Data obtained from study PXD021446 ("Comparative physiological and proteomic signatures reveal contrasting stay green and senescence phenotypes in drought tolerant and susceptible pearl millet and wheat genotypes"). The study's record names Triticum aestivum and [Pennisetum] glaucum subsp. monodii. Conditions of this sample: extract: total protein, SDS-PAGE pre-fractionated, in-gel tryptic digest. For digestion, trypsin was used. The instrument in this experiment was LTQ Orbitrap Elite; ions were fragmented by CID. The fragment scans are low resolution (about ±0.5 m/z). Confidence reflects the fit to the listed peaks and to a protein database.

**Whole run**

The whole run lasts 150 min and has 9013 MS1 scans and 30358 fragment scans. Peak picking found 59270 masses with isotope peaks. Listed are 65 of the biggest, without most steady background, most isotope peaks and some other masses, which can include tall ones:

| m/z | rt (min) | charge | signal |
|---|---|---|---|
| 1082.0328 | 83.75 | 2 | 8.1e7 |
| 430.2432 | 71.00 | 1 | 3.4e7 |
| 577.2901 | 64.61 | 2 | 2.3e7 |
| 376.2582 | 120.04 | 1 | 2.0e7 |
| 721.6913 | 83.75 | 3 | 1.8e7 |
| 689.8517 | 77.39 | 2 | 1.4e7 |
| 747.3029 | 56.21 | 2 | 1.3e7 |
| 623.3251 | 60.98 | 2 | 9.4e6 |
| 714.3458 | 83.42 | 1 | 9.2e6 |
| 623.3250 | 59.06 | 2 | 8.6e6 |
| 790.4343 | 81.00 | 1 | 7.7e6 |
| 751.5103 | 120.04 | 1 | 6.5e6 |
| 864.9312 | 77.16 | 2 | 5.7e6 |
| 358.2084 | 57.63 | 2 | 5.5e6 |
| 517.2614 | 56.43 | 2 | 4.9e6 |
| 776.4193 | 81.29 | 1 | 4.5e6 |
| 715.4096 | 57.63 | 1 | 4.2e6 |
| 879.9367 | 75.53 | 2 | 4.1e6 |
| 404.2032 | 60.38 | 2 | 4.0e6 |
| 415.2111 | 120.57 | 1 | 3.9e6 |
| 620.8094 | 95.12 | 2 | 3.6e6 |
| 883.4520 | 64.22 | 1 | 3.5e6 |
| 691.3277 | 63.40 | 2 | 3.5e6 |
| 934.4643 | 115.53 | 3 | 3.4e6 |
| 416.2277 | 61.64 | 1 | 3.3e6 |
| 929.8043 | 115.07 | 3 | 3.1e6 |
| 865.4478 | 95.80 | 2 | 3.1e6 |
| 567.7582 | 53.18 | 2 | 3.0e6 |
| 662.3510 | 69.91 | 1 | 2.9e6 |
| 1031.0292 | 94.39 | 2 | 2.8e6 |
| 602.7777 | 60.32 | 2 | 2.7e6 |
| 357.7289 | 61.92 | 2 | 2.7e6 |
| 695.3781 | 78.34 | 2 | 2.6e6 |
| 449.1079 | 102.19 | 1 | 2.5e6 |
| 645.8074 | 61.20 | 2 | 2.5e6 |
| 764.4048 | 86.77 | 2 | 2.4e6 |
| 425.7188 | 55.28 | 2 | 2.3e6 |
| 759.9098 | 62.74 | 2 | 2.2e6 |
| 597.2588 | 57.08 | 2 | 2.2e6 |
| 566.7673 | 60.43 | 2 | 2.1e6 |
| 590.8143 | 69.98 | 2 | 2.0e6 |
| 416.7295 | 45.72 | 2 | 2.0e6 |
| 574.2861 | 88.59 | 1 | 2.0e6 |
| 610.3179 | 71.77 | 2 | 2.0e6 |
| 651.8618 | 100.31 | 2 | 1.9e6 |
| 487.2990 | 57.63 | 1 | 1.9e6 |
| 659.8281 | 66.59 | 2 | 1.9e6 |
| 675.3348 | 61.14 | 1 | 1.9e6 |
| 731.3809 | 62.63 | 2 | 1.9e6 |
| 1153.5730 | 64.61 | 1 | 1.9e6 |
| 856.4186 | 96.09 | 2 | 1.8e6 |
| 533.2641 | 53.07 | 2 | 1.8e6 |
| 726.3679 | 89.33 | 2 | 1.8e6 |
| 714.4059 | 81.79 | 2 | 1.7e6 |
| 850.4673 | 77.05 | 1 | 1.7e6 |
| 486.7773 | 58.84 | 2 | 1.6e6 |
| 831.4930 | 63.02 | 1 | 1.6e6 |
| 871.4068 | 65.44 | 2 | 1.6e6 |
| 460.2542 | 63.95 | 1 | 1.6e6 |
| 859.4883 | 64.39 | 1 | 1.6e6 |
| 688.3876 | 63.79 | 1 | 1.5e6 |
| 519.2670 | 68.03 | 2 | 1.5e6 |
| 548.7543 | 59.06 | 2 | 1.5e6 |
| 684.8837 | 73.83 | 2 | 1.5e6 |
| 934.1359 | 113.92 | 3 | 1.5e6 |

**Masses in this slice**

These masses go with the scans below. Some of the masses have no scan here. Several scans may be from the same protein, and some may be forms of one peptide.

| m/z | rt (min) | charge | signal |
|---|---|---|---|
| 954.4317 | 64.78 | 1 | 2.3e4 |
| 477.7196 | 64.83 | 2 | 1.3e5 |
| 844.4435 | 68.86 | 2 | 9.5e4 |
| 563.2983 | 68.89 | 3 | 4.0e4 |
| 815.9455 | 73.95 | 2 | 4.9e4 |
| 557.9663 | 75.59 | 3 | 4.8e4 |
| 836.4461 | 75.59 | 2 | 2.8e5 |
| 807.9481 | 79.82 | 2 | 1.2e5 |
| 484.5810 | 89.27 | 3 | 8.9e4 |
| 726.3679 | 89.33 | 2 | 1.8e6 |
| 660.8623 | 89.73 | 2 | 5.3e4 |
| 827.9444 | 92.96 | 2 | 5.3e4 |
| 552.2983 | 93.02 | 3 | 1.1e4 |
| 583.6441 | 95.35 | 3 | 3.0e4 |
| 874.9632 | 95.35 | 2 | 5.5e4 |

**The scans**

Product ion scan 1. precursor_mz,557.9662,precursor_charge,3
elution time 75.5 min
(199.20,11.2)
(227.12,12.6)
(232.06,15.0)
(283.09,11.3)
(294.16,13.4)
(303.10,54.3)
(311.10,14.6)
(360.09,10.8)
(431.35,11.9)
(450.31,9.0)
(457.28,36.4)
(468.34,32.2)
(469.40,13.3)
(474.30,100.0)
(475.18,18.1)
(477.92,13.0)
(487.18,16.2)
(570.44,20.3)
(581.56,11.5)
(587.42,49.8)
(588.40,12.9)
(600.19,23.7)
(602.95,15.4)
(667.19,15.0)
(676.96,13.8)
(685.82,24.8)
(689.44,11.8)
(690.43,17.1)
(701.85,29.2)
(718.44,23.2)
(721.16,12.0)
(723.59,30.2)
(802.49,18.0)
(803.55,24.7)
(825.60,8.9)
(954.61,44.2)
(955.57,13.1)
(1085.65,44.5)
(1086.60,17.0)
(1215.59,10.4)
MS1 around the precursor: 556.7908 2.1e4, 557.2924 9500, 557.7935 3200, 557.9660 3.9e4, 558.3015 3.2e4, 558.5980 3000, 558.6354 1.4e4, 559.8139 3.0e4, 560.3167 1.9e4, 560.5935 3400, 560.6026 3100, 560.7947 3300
Possible peptides:
1. LLIQNQDEMIK(carb)AGR (fairly confident)
From: ADP,ATP carrier protein 1, mitochondrial (ANT-G1, Q41629, Triticum aestivum) (or a close relative)
Ions assigned: y4 474.30, y3 303.10, y5 587.42, b9 1085.65, b8 954.61, y4-NH3 457.28, b4 468.34, y12++ 723.59, b11++ 685.82, b10++ 600.19, y6 718.44, y5-NH3 570.44, y4 isotope 475.18, b9 isotope 1086.60, y10++ 602.95, y11++ 667.19, y2 232.06, y5++ 294.16, b4 isotope 469.40, b8 isotope 955.57, b8++ 477.92, y5 isotope 588.40, b2 227.12, b12++ 721.16, a2 199.20, b4-H2O 450.31, b7 825.60

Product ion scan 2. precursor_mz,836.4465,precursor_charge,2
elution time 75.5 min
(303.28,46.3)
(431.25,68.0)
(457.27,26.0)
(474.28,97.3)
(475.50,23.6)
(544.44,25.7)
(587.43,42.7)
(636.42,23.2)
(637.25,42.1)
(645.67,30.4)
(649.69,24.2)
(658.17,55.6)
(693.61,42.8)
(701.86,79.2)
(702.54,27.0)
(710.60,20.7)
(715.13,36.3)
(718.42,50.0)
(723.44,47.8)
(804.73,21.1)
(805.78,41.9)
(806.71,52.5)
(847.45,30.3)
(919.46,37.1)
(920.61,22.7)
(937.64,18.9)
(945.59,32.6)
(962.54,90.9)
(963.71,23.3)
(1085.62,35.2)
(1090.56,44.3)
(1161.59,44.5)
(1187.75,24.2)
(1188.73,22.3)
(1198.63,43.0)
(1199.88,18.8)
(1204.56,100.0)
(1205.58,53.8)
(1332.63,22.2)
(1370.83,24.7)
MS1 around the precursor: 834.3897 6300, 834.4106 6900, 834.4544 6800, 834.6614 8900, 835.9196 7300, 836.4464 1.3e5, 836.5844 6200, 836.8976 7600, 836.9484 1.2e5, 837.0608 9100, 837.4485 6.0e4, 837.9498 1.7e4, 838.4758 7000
Same neutral mass as scan 1, in a different charge state and at about the same time. The peaks in common include that scan's b9, y3, y4, y5, y6 and y12++.
Possible peptides:
1. LLIQNQDEMIK(carb)AGR (fairly confident)
From: ADP,ATP carrier protein 1, mitochondrial (ANT-G1, Q41629, Triticum aestivum) (or a close relative)
Ions assigned: y10 1204.56, y4 474.28, y8 962.54, y10 isotope 1205.58, y6 718.42, y12++ 723.44, y3 303.28, y9 1090.56, b10 1198.63, y5 587.43, b9 1085.62, y7 847.45, y4-NH3 457.27, y8 isotope 963.71, y11 1332.63, b6 710.60

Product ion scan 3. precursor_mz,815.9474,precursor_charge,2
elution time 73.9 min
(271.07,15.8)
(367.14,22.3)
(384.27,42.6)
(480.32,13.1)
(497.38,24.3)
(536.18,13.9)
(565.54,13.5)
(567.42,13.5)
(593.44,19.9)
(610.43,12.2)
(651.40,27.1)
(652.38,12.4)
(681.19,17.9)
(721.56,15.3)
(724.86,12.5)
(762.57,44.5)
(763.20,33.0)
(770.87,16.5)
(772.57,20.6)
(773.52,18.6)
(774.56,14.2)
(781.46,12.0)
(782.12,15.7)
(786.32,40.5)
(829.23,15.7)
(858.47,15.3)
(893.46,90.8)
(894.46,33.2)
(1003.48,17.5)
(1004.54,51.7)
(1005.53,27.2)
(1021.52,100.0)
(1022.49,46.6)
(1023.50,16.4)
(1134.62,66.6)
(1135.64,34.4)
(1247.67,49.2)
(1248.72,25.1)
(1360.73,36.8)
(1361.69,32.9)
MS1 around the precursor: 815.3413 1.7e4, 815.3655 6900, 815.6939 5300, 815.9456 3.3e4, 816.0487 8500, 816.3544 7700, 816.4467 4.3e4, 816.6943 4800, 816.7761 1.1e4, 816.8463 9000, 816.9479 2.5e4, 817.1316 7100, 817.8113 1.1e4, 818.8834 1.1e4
Possible peptides:
1. VK(carb)LLIQNQDEM(ox)IK (fairly confident)
From: ADP,ATP carrier protein 1, mitochondrial (ANT-G1, Q41629, Triticum aestivum) (or a close relative)
Ions assigned: y8 1021.52, y7 893.46, y9 1134.62, y10 1247.67, y8 isotope 1022.49, b3 384.27, y11 1360.73, y9 isotope 1135.64, y7 isotope 894.46, y11 isotope 1361.69, y5 651.40, y10 isotope 1248.72, b4 497.38, b3-NH3 367.14, b5-NH3 593.44, y11++ 681.19, y8-H2O 1003.48, b2 271.07, b6-NH3 721.56, y4 536.18, b4-NH3 480.32, y5 isotope 652.38, b5 610.43

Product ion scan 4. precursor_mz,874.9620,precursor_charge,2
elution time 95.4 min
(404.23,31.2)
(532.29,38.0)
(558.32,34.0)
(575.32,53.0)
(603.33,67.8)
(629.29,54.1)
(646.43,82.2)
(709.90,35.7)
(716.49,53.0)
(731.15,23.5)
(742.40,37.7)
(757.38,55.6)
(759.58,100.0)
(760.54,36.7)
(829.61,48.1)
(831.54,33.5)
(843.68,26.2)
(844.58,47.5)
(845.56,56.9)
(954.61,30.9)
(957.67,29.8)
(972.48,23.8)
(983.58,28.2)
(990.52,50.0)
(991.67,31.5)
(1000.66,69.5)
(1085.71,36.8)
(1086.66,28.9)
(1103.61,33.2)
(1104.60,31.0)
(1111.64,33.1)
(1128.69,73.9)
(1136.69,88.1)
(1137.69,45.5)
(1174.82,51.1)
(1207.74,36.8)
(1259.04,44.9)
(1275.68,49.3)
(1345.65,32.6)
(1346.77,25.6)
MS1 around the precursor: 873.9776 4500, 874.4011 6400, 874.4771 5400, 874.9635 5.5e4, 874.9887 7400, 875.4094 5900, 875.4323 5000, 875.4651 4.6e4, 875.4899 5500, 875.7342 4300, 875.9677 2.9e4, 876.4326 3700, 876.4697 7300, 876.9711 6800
Possible peptides:
1. SSLDAFQQILAK(carb)EGAK (fairly confident)
From: a variant or close relative of ADP,ATP carrier protein 1, mitochondrial (ANT-G1, Q41629, Triticum aestivum)
Ions assigned: y7 759.58, y6 646.43, y10 1128.69, y9 1000.66, b6-H2O 603.33, y5 575.32, b9 990.52, y11 1275.68, y7 isotope 760.54, y15++ 831.54, b10 1103.61, b12 1345.65, b9 isotope 991.67, y4 404.23, y9-NH3 983.58, y12 1346.77, b9-H2O 972.48

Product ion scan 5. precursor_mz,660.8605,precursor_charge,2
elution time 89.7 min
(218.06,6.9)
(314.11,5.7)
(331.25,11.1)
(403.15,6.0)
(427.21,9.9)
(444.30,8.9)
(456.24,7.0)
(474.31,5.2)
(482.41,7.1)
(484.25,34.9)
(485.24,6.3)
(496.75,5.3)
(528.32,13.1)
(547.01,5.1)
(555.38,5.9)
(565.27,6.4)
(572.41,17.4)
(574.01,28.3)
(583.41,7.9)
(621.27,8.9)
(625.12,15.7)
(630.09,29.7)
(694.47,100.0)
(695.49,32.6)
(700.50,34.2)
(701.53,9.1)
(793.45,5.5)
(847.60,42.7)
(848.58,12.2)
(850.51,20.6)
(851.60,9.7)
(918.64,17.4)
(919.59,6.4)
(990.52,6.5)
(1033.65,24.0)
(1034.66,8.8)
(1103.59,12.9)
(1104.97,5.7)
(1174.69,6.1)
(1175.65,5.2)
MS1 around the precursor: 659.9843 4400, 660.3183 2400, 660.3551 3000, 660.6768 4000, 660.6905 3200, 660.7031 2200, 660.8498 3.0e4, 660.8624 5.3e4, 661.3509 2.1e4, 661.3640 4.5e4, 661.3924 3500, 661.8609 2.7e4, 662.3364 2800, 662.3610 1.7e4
Against scan 4, this peptide measures about 428.20 Da lighter. The peaks in common include scan 4's b9 and b10. Shifted by that mass: scan 4's y6 to 218.06 (y2 here), y7 to 331.25 (y3 here), y9 to 572.41 (y5 here), y10 to 700.50 (y6 here), y11 to 847.60 (y7 here).
Possible peptides:
1. SSLDAFQQILAK (confident)
From: a variant or close relative of ADP,ATP carrier protein 1, mitochondrial (ANT-G1, Q41629, Triticum aestivum)
Ions assigned: y7 847.60, y6 700.50, y10++ 574.01, y9 1033.65, y5 572.41, y8 918.64, b10 1103.59, y7 isotope 848.58, y3 331.25, y6 isotope 701.53, y4 444.30, b6 621.27, y9 isotope 1034.66, b5-H2O 456.24, y2 218.06, b9 990.52, y8 isotope 919.59, b11 1174.69, b4 403.15, y5-NH3 555.38, b11 isotope 1175.65, b5 474.31

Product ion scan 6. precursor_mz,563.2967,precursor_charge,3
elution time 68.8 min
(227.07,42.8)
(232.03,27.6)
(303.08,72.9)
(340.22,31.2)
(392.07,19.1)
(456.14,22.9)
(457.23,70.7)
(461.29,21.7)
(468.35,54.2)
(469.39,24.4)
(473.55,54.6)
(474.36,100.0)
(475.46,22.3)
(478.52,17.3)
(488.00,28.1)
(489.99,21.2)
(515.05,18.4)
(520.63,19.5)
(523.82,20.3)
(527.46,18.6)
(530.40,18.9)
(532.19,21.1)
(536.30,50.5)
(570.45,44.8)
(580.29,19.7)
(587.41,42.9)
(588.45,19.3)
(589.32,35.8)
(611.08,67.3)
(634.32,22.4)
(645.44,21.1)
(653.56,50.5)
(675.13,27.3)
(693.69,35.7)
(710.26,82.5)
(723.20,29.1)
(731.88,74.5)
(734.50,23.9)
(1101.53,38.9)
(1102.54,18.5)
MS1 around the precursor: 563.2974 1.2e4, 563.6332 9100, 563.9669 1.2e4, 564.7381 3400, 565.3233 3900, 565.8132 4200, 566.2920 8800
Compared with scan 2, the neutral mass is about 15.99 Da heavier. The peaks in common include scan 2's b6, y3, y4 and y5. Moved by the same mass: that scan's b9 to 1101.53, y6 to 734.50.
Possible peptides:
1. LLIQNQDEM(ox)IK(carb)AGR (fairly confident)
From: ADP,ATP carrier protein 1, mitochondrial (ANT-G1, Q41629, Triticum aestivum) (or a close relative)
Ions assigned: y4 474.36, b6 710.26, y3 303.08, y10++ 611.08, b4 468.35, y5 587.41, b2 227.07, b9 1101.53, b11++ 693.69, b3 340.22, y12+++ 488.00, y2 232.03, y11++ 675.13, y6 734.50, y4-H2O 456.14, y4 isotope 475.46, y8++ 489.99, y5 isotope 588.45, b9 isotope 1102.54

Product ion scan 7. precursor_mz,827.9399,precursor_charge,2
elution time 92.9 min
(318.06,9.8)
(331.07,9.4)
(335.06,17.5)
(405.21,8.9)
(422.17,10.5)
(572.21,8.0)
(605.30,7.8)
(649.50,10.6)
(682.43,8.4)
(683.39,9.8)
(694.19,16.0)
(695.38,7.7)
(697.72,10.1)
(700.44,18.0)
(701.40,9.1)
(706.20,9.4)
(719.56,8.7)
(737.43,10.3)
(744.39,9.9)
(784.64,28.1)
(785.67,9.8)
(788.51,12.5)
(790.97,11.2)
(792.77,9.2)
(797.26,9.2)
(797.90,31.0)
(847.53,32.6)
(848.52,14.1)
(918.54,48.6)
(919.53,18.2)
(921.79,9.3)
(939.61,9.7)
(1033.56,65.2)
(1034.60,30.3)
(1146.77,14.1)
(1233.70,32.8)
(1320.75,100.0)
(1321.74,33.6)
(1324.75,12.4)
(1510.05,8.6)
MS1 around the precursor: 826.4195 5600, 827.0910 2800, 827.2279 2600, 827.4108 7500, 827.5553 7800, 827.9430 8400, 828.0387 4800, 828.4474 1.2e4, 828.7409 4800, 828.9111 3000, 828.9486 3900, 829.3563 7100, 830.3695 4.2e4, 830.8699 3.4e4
Compared with scan 5, the neutral mass is about 334.16 Da heavier. Shared peaks include scan 5's y5, y6, y7, y8 and y9. Moved by the same mass: scan 5's b4 to 737.43 (b6 here), b9 to 1324.75 (b11 here).
Possible peptides:
1. YK(carb)SSLDAFQQILAK (fairly confident)
From: a variant or close relative of ADP,ATP carrier protein 1, mitochondrial (ANT-G1, Q41629, Triticum aestivum)
Ions assigned: y12 1320.75, y9 1033.56, y8 918.54, y12 isotope 1321.74, y11 1233.70, y7 847.53, y9 isotope 1034.60, y8 isotope 919.53, y6 700.44, b2 335.06, y7 isotope 848.52, y10 1146.77, b11 1324.75, b3 422.17, b6 737.43, b2-NH3 318.06, y6-NH3 683.39, y6 isotope 701.40, b3-NH3 405.21, b12++ 719.56, y6-H2O 682.43, y5 572.21, b5-NH3 605.30

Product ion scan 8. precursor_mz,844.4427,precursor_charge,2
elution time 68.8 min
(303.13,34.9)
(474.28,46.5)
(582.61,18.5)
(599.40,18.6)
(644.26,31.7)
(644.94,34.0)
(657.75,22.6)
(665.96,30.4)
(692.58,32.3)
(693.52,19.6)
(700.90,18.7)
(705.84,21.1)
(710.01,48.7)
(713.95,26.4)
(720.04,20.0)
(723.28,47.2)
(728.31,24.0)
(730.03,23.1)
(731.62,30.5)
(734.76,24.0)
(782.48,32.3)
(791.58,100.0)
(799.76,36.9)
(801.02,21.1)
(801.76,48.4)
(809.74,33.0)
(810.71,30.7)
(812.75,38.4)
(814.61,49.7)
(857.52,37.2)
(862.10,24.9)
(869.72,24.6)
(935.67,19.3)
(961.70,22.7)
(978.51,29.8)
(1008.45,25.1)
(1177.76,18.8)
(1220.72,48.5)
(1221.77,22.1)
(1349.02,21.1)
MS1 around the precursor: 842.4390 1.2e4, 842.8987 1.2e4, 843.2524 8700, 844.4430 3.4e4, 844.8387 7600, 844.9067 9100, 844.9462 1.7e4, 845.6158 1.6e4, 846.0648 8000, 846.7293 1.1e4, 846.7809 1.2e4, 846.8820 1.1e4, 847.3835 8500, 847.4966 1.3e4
Against scan 2, the neutral mass is about 15.99 Da heavier. The peaks in common include scan 2's y3 and y4. Shifted by that mass, divided by the ion's charge: that scan's y8 to 978.51, y10 to 1220.72, y12++ to 731.62.
Possible peptides:
1. LLIQNQDEM(ox)IK(carb)AGR (fairly confident)
From: ADP,ATP carrier protein 1, mitochondrial (ANT-G1, Q41629, Triticum aestivum) (or a close relative)
Ions assigned: y10 1220.72, y4 474.28, y3 303.13, y12++ 731.62, y8 978.51, y10 isotope 1221.77

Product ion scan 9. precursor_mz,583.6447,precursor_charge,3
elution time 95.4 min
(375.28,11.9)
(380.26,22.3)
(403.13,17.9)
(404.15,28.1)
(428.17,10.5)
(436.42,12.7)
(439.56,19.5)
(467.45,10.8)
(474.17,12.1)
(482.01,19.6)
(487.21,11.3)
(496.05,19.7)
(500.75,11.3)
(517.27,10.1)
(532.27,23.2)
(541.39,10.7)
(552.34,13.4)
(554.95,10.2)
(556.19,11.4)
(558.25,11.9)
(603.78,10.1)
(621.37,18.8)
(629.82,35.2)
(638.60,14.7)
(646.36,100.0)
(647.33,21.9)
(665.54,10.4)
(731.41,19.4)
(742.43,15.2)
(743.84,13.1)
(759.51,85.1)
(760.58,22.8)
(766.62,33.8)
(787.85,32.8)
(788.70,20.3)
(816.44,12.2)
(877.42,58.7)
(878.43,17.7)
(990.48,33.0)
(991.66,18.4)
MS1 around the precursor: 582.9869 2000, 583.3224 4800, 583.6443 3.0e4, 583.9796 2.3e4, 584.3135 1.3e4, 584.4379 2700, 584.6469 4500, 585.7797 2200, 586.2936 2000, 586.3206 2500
The same neutral mass as scan 4, at another charge and at about the same time. Shared peaks include scan 4's b9, y4, y6 and y7.
Possible peptides:
1. SSLDAFQQILAK(carb)EGAK (fairly confident)
From: a variant or close relative of ADP,ATP carrier protein 1, mitochondrial (ANT-G1, Q41629, Triticum aestivum)
Ions assigned: y6 646.36, y7 759.51, b8 877.42, b14++ 766.62, b9 990.48, y14++ 787.85, y4 404.15, y7 isotope 760.58, y7++ 380.26, y6 isotope 647.33, b9++ 496.05, b8++ 439.56, y13++ or b7-H2O 731.41, b6 621.37, b9 isotope 991.66, b4 403.13, b8 isotope 878.43, y7-NH3 742.43, y11++ 638.60, b10++ 552.34, b5 474.17, y5-NH3 558.25, y9++ 500.75, y15+++ 554.95

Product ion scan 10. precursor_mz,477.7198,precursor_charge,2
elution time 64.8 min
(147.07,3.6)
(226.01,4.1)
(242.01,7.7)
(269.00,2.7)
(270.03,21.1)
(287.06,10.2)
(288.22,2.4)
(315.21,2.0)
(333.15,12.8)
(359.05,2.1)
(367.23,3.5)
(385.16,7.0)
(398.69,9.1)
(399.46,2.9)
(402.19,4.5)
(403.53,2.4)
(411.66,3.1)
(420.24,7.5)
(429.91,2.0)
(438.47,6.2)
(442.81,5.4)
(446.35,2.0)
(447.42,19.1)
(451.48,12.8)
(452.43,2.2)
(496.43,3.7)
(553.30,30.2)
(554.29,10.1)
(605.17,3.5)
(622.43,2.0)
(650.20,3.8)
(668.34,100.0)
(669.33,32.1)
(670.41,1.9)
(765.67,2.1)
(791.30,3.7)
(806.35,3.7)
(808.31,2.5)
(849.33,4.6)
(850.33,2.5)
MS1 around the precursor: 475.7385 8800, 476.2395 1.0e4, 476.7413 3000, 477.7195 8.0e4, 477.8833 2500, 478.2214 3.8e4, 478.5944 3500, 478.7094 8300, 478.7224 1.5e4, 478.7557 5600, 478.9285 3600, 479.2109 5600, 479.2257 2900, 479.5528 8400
Possible peptides:
1. DK(carb)DGYWK (fairly confident)
From: ADP,ATP carrier protein 1, mitochondrial (ANT-G1, Q41629, Triticum aestivum) (or a close relative)
Ions assigned: y5 668.34, y5 isotope 669.33, y4 553.30, b2-NH3 270.03, y2 333.15, b2 287.06, y4 isotope 554.29, y6++ 420.24, b3-NH3 385.16, b3 402.19, y5-H2O 650.20, y3 496.43, b6-NH3 791.30, y1 147.07, b5-NH3 605.17, b2-H2O 269.00, b6 808.31, b5 622.43, y2-H2O 315.21

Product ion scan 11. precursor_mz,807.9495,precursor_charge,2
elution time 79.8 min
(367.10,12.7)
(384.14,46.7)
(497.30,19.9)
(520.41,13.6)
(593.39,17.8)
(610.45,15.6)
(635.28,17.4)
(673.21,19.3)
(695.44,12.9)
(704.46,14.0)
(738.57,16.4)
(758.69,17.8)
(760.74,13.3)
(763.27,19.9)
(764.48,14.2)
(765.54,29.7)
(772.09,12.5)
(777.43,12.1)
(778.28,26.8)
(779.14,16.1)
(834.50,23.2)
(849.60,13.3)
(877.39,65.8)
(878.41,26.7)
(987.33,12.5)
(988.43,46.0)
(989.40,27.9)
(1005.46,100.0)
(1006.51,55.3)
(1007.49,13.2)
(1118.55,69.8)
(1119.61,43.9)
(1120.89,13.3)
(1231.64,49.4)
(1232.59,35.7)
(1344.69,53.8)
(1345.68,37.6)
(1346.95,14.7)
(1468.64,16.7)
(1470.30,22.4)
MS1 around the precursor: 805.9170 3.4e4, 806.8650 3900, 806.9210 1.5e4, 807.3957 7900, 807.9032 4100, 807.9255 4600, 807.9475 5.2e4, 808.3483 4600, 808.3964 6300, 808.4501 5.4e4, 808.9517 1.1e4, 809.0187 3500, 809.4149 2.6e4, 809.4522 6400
Relative to scan 3, this peptide measures about 16.00 Da lighter. Recurring here: that scan's b3, b4 and b5. Shifted by that mass: that scan's y4 to 520.41, y5 to 635.28, y7 to 877.39, y8 to 1005.46, y9 to 1118.55.
Possible peptides:
1. VK(carb)LLIQNQDEMIK (fairly confident)
From: ADP,ATP carrier protein 1, mitochondrial (ANT-G1, Q41629, Triticum aestivum) (or a close relative)
Ions assigned: y8 1005.46, y9 1118.55, y7 877.39, y8 isotope 1006.51, y11 1344.69, y10 1231.64, b3 384.14, y8-NH3 988.43, y9 isotope 1119.61, y11 isotope 1345.68, y10 isotope 1232.59, y8-NH3 isotope 989.40, y7 isotope 878.41, b7-H2O 834.50, b4 497.30, y6 763.27, y12++ 758.69, b5-NH3 593.39, y5 635.28, b12 1468.64, b6 738.57, b5 610.45, y4 520.41, b3-NH3 367.10

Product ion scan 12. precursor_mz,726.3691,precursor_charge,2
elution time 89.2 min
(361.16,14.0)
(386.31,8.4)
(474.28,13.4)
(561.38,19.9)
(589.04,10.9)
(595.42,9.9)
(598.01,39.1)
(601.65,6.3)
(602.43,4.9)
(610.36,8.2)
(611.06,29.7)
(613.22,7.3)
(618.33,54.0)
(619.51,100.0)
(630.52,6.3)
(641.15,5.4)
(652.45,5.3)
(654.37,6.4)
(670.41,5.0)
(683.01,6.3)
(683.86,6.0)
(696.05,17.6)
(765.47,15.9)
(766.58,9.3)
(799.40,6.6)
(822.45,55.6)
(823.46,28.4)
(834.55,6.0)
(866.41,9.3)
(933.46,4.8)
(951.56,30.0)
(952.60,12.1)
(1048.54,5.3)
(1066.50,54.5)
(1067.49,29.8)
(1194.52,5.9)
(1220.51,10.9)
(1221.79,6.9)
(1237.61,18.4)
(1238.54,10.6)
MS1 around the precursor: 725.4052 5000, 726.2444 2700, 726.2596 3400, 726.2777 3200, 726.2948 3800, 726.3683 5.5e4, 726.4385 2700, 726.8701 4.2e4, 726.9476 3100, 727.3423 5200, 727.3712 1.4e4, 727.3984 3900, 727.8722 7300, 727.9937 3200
Possible peptides:
1. TIK(carb)DEGFGSLWR (leaning)
2. (carb)-TIKDEGFGSLWR (doubtful)
Same sequence; the site is what is uncertain.
From: ADP,ATP carrier protein 1, mitochondrial (ANT-G1, Q41629, Triticum aestivum) (or a close relative)
Ions assigned (first sequence): y10++ 619.51, y7 822.45, y9 1066.50, y5 618.33, y8 951.56, y9 isotope 1067.49, y7 isotope 823.46, y4 561.38, y10 1237.61, y6 765.47, y2 361.16, y3 474.28, y8 isotope 952.60, y10-NH3 1220.51, y10 isotope 1238.54, y6 isotope 766.58, b3 386.31, y10-H2O++ 610.36, b5-NH3 613.22, b7 834.55, y9-H2O 1048.54, b6-NH3 670.41, y8-H2O 933.46

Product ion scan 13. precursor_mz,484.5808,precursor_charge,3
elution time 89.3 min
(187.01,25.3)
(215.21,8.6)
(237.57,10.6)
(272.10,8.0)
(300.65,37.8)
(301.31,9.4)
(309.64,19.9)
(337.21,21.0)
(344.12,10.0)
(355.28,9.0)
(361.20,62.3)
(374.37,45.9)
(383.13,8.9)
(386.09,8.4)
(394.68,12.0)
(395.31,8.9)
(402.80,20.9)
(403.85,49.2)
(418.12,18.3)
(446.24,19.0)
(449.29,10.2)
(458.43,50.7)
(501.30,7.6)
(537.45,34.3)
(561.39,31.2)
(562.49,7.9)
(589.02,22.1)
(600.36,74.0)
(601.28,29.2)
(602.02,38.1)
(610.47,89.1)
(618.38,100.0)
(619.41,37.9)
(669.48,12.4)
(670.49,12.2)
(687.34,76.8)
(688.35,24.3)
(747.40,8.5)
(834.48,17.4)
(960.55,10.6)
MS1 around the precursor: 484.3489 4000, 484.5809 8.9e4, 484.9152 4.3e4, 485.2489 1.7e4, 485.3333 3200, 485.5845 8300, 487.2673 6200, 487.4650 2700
Possible peptides:
1. TIK(carb)DEGFGSLWR (fairly confident)
From: ADP,ATP carrier protein 1, mitochondrial (ANT-G1, Q41629, Triticum aestivum) (or a close relative)
Ions assigned: y5 618.38, b6 687.34, y5-H2O 600.36, y2 361.20, b10-H2O++ 537.45, y4 561.39, y5-H2O isotope 601.28, b6 isotope 688.35, y7-H2O++ 402.80, y5++ 309.64, b8++ 446.24, b7++ 418.12, b7 834.48, b6++ or y2-NH3 344.12, y6++ 383.13, b2 215.21, y6-H2O 747.40, y4 isotope 562.49, b4 501.30

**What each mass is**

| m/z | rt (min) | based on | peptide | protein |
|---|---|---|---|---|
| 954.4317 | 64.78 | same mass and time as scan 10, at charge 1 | DK(carb)DGYWK | ANT-G1 (or a close relative) |
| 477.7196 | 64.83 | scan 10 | DK(carb)DGYWK | ANT-G1 (or a close relative) |
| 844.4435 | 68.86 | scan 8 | LLIQNQDEM(ox)IK(carb)AGR | ANT-G1 (or a close relative) |
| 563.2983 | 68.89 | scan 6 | LLIQNQDEM(ox)IK(carb)AGR | ANT-G1 (or a close relative) |
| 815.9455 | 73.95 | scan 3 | VK(carb)LLIQNQDEM(ox)IK | ANT-G1 (or a close relative) |
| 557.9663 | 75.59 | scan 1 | LLIQNQDEMIK(carb)AGR | ANT-G1 (or a close relative) |
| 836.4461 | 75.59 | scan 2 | LLIQNQDEMIK(carb)AGR | ANT-G1 (or a close relative) |
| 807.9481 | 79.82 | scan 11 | VK(carb)LLIQNQDEMIK | ANT-G1 (or a close relative) |
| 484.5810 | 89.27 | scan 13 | TIK(carb)DEGFGSLWR | ANT-G1 (or a close relative) |
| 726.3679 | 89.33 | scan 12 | TIK(carb)DEGFGSLWR (site uncertain) | ANT-G1 (or a close relative) |
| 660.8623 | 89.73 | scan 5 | SSLDAFQQILAK | a variant or close relative of ANT-G1 |
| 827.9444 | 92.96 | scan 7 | YK(carb)SSLDAFQQILAK | a variant or close relative of ANT-G1 |
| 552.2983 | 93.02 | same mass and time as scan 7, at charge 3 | YK(carb)SSLDAFQQILAK | a variant or close relative of ANT-G1 |
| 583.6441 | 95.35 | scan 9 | SSLDAFQQILAK(carb)EGAK | a variant or close relative of ANT-G1 |
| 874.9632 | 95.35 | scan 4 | SSLDAFQQILAK(carb)EGAK | a variant or close relative of ANT-G1 |

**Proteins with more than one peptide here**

- Scans 1, 2, 3, 4, 5, 6, 7, 8, 9, 10, 11, 12 and 13: 7 peptides of ADP,ATP carrier protein 1, mitochondrial (ANT-G1, Q41629, Triticum aestivum) or of its close relatives.